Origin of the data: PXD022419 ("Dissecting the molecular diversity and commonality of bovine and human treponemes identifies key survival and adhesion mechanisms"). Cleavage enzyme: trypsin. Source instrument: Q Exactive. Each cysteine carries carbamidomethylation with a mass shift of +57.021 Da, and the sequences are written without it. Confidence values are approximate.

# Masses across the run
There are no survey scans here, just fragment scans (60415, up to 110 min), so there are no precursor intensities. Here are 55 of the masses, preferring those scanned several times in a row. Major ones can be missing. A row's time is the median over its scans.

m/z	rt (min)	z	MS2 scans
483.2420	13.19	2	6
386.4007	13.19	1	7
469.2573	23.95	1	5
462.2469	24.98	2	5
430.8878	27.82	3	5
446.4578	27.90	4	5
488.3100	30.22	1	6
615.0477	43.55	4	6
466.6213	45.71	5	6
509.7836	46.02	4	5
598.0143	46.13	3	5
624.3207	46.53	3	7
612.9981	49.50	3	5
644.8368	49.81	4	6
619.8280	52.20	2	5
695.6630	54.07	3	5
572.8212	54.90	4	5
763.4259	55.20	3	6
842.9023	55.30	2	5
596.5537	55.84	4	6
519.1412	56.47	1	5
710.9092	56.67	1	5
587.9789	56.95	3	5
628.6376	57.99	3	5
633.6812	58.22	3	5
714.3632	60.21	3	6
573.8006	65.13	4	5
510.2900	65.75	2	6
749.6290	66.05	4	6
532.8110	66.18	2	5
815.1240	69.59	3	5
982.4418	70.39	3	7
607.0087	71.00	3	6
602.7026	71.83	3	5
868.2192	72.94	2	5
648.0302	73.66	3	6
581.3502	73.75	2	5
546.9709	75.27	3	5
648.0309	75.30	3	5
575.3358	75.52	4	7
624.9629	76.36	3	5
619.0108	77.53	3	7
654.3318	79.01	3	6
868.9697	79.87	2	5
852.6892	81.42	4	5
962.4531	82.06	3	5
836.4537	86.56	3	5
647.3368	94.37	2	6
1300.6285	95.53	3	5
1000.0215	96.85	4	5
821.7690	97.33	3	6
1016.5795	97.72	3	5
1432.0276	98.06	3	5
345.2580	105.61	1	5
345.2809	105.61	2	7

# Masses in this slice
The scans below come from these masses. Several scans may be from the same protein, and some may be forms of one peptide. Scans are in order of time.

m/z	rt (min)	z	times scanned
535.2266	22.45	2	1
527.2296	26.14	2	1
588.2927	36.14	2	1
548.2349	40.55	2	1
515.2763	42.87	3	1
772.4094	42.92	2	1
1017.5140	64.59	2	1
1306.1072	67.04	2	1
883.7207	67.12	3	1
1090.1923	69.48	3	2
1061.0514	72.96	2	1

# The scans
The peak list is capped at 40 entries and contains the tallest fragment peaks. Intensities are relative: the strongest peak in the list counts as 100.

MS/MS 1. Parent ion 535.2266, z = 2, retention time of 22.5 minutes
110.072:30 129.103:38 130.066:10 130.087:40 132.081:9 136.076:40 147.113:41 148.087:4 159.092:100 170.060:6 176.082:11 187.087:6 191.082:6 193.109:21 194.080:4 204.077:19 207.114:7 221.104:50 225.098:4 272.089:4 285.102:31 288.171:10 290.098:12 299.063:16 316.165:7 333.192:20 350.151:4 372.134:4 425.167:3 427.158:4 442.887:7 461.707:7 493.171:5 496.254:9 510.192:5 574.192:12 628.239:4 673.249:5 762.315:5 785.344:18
Interpreted peaks: 147.113 [y1 +K], 333.192 [y2 +W], 496.254 [y3 +Y], 785.344 [y6 +SSD], 461.707 [y7++ +H], 285.102 [b2 +M[Oxidation]H], 372.134 [b3 +S], 574.192 [b5 +SD], 129.103 [y1-H2O], 130.087 [y1-NH3], 316.165 [y2-NH3], 221.104 [b2-CH4SO], 510.192 [b5-CH4SO], 225.098 [internal HS], 272.089 [internal SSD-H2O], 290.098 [internal SSD], 350.151 [internal YW], 427.158 [internal HSSD], 110.072 [Imm-H], 136.076 [Imm-Y], 159.092 [Imm-W]
Sequences that fit:
1. M[Oxidation]HSSDYWK: 0.99

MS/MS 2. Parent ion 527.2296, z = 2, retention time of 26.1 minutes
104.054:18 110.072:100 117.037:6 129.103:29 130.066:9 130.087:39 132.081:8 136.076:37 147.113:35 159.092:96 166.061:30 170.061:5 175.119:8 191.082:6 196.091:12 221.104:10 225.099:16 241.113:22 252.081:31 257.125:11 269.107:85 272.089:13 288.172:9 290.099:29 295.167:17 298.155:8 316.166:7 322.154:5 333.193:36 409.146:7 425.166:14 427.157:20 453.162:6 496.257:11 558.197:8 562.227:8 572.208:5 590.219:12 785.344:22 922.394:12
Relative to scan 1, the neutral mass is about 15.99 Da lighter. Shared peaks include that scan's y1, y2, y3 and y6. Moved by the same mass: that scan's b2 to 269.107, b5 to 558.197.
Interpreted peaks: 147.113 [y1 +K], 333.193 [y2 +W], 496.257 [y3 +Y], 785.344 [y6 +SSD], 922.394 [y7 +H], 269.107 [b2 +MH], 558.197 [b5 +SSD], 129.103 [y1-H2O], 130.087 [y1-NH3], 316.166 [y2-NH3], 425.166 [b4-H2O], 241.113 [a2], 225.099 [internal HS], 272.089 [internal SSD-H2O], 290.099 [internal SSD], 427.157 [internal HSSD], 453.162 [internal SSDY], 104.054 [Imm-M], 110.072 [Imm-H], 136.076 [Imm-Y], 159.092 [Imm-W]
Sequences that fit:
1. MHSSDYWK: 0.99

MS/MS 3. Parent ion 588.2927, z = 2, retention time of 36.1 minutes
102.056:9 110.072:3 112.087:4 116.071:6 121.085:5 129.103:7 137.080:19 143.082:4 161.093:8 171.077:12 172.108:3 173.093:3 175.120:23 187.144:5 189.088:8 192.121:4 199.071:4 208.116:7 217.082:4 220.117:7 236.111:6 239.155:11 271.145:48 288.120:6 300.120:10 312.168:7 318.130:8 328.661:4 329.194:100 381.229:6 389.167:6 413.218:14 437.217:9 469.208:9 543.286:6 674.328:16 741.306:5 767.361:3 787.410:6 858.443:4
Interpreted peaks: 175.120 [y1 +R], 329.194 [y3 +PG], 543.286 [y5 +VD], 674.328 [y6 +M], 787.410 [y7 +I], 858.443 [y8 +A], 189.088 [b2 +TS], 318.130 [b3 +E], 389.167 [b4 +A], 312.168 [y3-NH3], 328.661 [y6-H2O++], 171.077 [b2-H2O], 300.120 [b3-H2O], 161.093 [a2], 199.071 [internal SE-H2O], 217.082 [internal SE], 288.120 [internal SEA], 102.056 [Imm-E], 112.087 [Imm-R-NH3]
Sequences that fit:
1. TSEAIMVDPGR: 0.99

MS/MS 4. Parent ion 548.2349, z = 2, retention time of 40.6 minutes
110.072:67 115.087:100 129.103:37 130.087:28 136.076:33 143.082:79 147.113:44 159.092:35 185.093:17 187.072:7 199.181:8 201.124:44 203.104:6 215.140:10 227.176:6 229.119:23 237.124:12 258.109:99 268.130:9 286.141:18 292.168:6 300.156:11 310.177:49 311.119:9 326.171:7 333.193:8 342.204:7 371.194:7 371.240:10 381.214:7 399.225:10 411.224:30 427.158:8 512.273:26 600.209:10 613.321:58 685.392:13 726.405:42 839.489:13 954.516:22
Relative to scan 2, the neutral mass is about 42.01 Da heavier. Shared peaks include scan 2's y1 and y2. Shifted by that mass: scan 2's b2 to 311.119, b5 to 600.209.
Interpreted peaks: 147.113 [y1 +K], 333.193 [y2 +W], 311.119 [b2 +[Acetyl]-MH], 600.209 [b5 +SSD], 129.103 [y1-H2O], 130.087 [y1-NH3], 427.158 [internal HSSD], 110.072 [Imm-H], 136.076 [Imm-Y], 159.092 [Imm-W]
Sequences that fit:
1. [Acetyl]-MHSSDYWK: 0.99
Probable co-eluting peptide: AADLLTTTYK/2 at m/z 548.80, with 143.082 [b2], 258.109 [b3], 310.177 [y2], 371.194 [b4], 411.224 [y3], 512.273 [y4], 613.321 [y5], 726.405 [y6], 839.489 [y7], 954.516 [y8]

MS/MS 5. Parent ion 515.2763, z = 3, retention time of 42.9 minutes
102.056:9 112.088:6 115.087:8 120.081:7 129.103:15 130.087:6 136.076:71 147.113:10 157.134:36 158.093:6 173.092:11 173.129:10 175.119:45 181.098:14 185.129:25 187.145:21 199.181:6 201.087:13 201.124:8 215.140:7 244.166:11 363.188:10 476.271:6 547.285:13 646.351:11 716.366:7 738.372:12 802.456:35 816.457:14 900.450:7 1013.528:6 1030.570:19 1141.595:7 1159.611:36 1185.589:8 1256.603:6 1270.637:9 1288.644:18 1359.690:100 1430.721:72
Interpreted peaks: 175.119 [y1 +R], 547.285 [y5], 646.351 [y6 +V], 802.456 [y7 +R], 1030.570 [y9 +LD], 1159.611 [y10 +E], 1288.644 [y11 +E], 1359.690 [y12 +A], 1430.721 [y13 +A], 185.129 [b2 +LA], 158.093 [y1-NH3], 900.450 [y8-NH3], 1141.595 [y10-H2O], 1270.637 [y11-H2O], 157.134 [a2], 173.092 [internal AE-CO], 173.129 [internal LS-CO], 201.087 [internal AE], 201.124 [internal LS], 102.056 [Imm-E], 112.088 [Imm-R-NH3]
Sequences that fit:
1. LAAEELDRVGLSDR: 0.99

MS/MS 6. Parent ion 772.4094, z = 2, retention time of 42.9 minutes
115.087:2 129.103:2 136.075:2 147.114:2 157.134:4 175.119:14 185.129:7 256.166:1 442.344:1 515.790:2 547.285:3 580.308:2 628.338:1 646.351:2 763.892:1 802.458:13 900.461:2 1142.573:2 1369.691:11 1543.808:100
The same neutral mass as scan 5, in a different charge state and at about the same time. Shared peaks include that scan's b2, y1, y5, y6 and y7.
Interpreted peaks: 175.119 [y1 +R], 547.285 [y5], 646.351 [y6 +V], 802.458 [y7 +R], 515.790 [y9++ +LD], 580.308 [y10++ +E], 185.129 [b2 +LA], 256.166 [b3 +A], 1369.691 [b13], 628.338 [y6-H2O], 900.461 [y8-NH3], 1142.573 [y10-NH3], 157.134 [a2], 763.892 [precursor-NH3++], 1543.808 [precursor]
Sequences that fit:
1. LAAEELDRVGLSDR: 0.99

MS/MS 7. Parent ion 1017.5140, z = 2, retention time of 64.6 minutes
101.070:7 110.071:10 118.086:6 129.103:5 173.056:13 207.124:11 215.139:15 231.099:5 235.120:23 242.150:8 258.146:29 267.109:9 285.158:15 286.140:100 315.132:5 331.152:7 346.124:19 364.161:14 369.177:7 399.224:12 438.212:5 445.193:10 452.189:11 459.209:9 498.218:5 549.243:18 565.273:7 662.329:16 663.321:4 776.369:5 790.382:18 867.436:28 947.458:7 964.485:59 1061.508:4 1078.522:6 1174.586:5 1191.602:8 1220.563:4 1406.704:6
Interpreted peaks: 118.086 [y1 +V], 867.436 [y8], 964.485 [y9 +P], 1078.522 [y10 +N], 173.056 [b2 +DG], 286.140 [b3 +L], 399.224 [b4 +I], 285.158 [y3-H2O], 947.458 [y9-NH3], 1061.508 [y10-NH3], 1174.586 [y11-NH3], 258.146 [a3], 207.124 [internal PH-CO], 215.139 [internal IT], 231.099 [internal TE], 235.120 [internal PH], 242.150 [internal QI], 267.109 [internal HE], 315.132 [internal EGQ], 346.124 [internal TED], 364.161 [internal PHE], 445.193 [internal TEDV], 452.189 [internal HEGQ], 459.209 [internal ITED], 549.243 [internal PHEGQ], 662.329 [internal PHEGQI], 101.070 [Imm-Q], 110.071 [Imm-H]
Sequences that fit:
1. DGLITEDVLNPHEGQIQGV: 0.90

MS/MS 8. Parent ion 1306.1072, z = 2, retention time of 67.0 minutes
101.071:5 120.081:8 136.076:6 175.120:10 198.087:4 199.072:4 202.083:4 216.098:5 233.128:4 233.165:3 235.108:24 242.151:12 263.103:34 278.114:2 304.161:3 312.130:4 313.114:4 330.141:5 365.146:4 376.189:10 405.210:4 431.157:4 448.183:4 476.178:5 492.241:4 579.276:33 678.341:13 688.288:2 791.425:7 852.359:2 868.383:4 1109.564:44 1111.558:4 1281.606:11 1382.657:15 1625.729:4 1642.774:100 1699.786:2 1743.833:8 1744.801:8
Interpreted peaks: 175.120 [y1 +R], 304.161 [y2 +E], 405.210 [y3 +T], 492.241 [y4 +S], 579.276 [y5 +S], 678.341 [y6 +V], 791.425 [y7 +L], 1109.564 [y10 +GNF], 1281.606 [y12 +GD], 1382.657 [y13 +T], 1642.774 [y15 +PY], 1743.833 [y16 +T], 263.103 [b2 +DF], 376.189 [b3 +I], 868.383 [b7], 1625.729 [y15-NH3], 688.288 [b6-NH3], 235.108 [a2], 198.087 [internal QS-H2O], 202.083 [internal SN], 216.098 [internal QS], 242.151 [internal IQ], 278.114 [internal NY], 312.130 [internal QSN-H2O], 330.141 [internal QSN], 365.146 [internal SNY], 101.071 [Imm-Q], 120.081 [Imm-F], 136.076 [Imm-Y]
Sequences that fit:
1. DFIQSNYTPYTGDGNFLVSSTER: 0.99

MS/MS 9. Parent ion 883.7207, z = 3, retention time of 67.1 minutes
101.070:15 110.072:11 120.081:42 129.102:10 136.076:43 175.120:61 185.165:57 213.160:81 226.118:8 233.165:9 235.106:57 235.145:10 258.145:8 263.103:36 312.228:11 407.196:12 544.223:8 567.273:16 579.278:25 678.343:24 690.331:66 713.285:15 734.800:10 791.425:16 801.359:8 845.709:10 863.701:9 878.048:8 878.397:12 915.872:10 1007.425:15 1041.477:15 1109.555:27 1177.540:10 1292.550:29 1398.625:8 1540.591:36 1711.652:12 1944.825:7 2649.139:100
Interpreted peaks: 175.120 [y1 +R], 579.278 [y5], 678.343 [y6 +V], 791.425 [y7 +L], 1109.555 [y10 +GNF], 1944.825 [y17], 263.103 [b2 +DF], 1540.591 [b13], 1711.652 [b15 +GN], 235.106 [a2], 878.048 [precursor-NH3+++], 2649.139 [precursor], 185.165 [internal LV-CO], 213.160 [internal LV], 101.070 [Imm-Q], 120.081 [Imm-F], 136.076 [Imm-Y]
Sequences that fit:
1. DFIQSNYTPYTGDGNFLVSSTER and a calcium ion in place of two protons (+37.947 Da), position not fixed by the fragments: 0.40

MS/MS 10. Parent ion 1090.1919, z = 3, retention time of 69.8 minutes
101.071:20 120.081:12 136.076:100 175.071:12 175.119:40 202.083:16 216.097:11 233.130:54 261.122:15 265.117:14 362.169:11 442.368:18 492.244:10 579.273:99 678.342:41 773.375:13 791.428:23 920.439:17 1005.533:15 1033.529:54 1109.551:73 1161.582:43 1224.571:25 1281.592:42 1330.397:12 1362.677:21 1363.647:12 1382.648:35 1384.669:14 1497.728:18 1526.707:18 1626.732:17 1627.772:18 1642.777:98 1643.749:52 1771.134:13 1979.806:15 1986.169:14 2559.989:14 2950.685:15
Compared with scan 8, the neutral mass is about 657.35 Da heavier. Recurring here: scan 8's y4, y5, y6, y7, y10, y12, y13 and y15. Shifted by that mass: scan 8's b2 to 920.439 (b8 here), b3 to 1033.529 (b9 here).
Interpreted peaks: 175.119 [y1 +R], 492.244 [y4 +STE], 579.273 [y5 +S], 678.342 [y6 +V], 791.428 [y7 +L], 1109.551 [y10 +GNF], 1224.571 [y11 +D], 1281.592 [y12 +G], 1382.648 [y13 +T], 1642.777 [y15 +PY], 175.071 [b2 +SS], 773.375 [b7], 920.439 [b8 +F], 1033.529 [b9 +I], 1161.582 [b10 +Q], 1362.677 [b12 +SN], 1005.533 [a9], 202.083 [internal SN], 216.097 [internal QS], 233.130 [internal PY-CO], 261.122 [internal PY], 265.117 [internal YT], 362.169 [internal YTP], 101.071 [Imm-Q], 120.081 [Imm-F], 136.076 [Imm-Y]
Sequences that fit:
1. SSIDVRDFIQSNYTPYTGDGNFLVSSTER: 0.99

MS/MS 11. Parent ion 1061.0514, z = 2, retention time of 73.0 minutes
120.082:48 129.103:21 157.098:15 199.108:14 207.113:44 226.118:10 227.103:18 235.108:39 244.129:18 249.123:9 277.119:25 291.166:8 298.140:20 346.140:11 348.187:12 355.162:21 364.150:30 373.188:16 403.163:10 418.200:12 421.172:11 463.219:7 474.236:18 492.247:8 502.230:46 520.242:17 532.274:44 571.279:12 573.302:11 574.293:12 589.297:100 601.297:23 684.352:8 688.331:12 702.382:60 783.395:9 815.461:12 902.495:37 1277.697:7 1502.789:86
Interpreted peaks: 291.166 [y3 +SGK], 348.187 [y4 +G], 532.274 [y6 +PS], 589.297 [y7 +G], 702.382 [y8 +L], 815.461 [y9 +I], 902.495 [y10 +S], 1502.789 [y16], 157.098 [b2 +GV], 244.129 [b3 +S], 520.242 [b5 +FE], 418.200 [y5-NH3], 571.279 [y7-H2O], 226.118 [b3-H2O], 373.188 [b4-H2O], 502.230 [b5-H2O], 601.297 [b6-H2O], 129.103 [a2], 492.247 [a5], 199.108 [internal PE-CO], 207.113 [internal SF-CO], 227.103 [internal PE], 235.108 [internal SF], 249.123 [internal FE-CO], 277.119 [internal FE], 298.140 [internal PEA], 346.140 [internal SFE-H2O], 355.162 [internal PEAG], 364.150 [internal SFE], 463.219 [internal VSFE], 120.082 [Imm-F]
Sequences that fit:
1. GVSFEVPEAGFVSILGPSGSGK: 0.99

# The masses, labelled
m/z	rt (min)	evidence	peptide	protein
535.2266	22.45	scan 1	M[Oxidation]HSSDYWK	pflB
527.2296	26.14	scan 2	MHSSDYWK	pflB
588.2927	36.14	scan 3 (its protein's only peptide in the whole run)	TSEAIMVDPGR	MBL fold metallo-hydrolase (A0A0B7H2C0) (rests on one peptide)
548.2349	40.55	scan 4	[Acetyl]-MHSSDYWK	pflB
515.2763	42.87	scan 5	LAAEELDRVGLSDR	ABC transporter ATP-binding protein (A0A0B7GUL2)
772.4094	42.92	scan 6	LAAEELDRVGLSDR	ABC transporter ATP-binding protein (A0A0B7GUL2)
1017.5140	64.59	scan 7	DGLITEDVLNPHEGQIQGV	ABC transporter ATP-binding protein (A0A0B7GUL2)
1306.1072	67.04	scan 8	DFIQSNYTPYTGDGNFLVSSTER	pflB
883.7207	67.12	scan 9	DFIQSNYTPYTGDGNFLVSSTER plus a calcium ion in place of two protons (+37.947 Da), site not determined (only a guess)	pflB, if the peptide is right
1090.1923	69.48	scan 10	SSIDVRDFIQSNYTPYTGDGNFLVSSTER	pflB
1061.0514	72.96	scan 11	GVSFEVPEAGFVSILGPSGSGK	ABC transporter ATP-binding protein (A0A0B7GUL2)

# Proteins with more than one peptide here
- Scans 1, 2, 4, 8 and 10: 3 peptides of Formate acetyltransferase (pflB, A0AAE6IX37, Treponema phagedenis). These scans cover residues 2-9 and 18-46 of its 746 residues. Scan 9 may belong here too.
- Scans 5, 6, 7 and 11: 3 peptides of ABC transporter ATP-binding protein (FUT82_12190, A0A0B7GUL2, Treponema phagedenis). These scans cover residues 25-46, 123-136 and 217-235 of its 235 residues.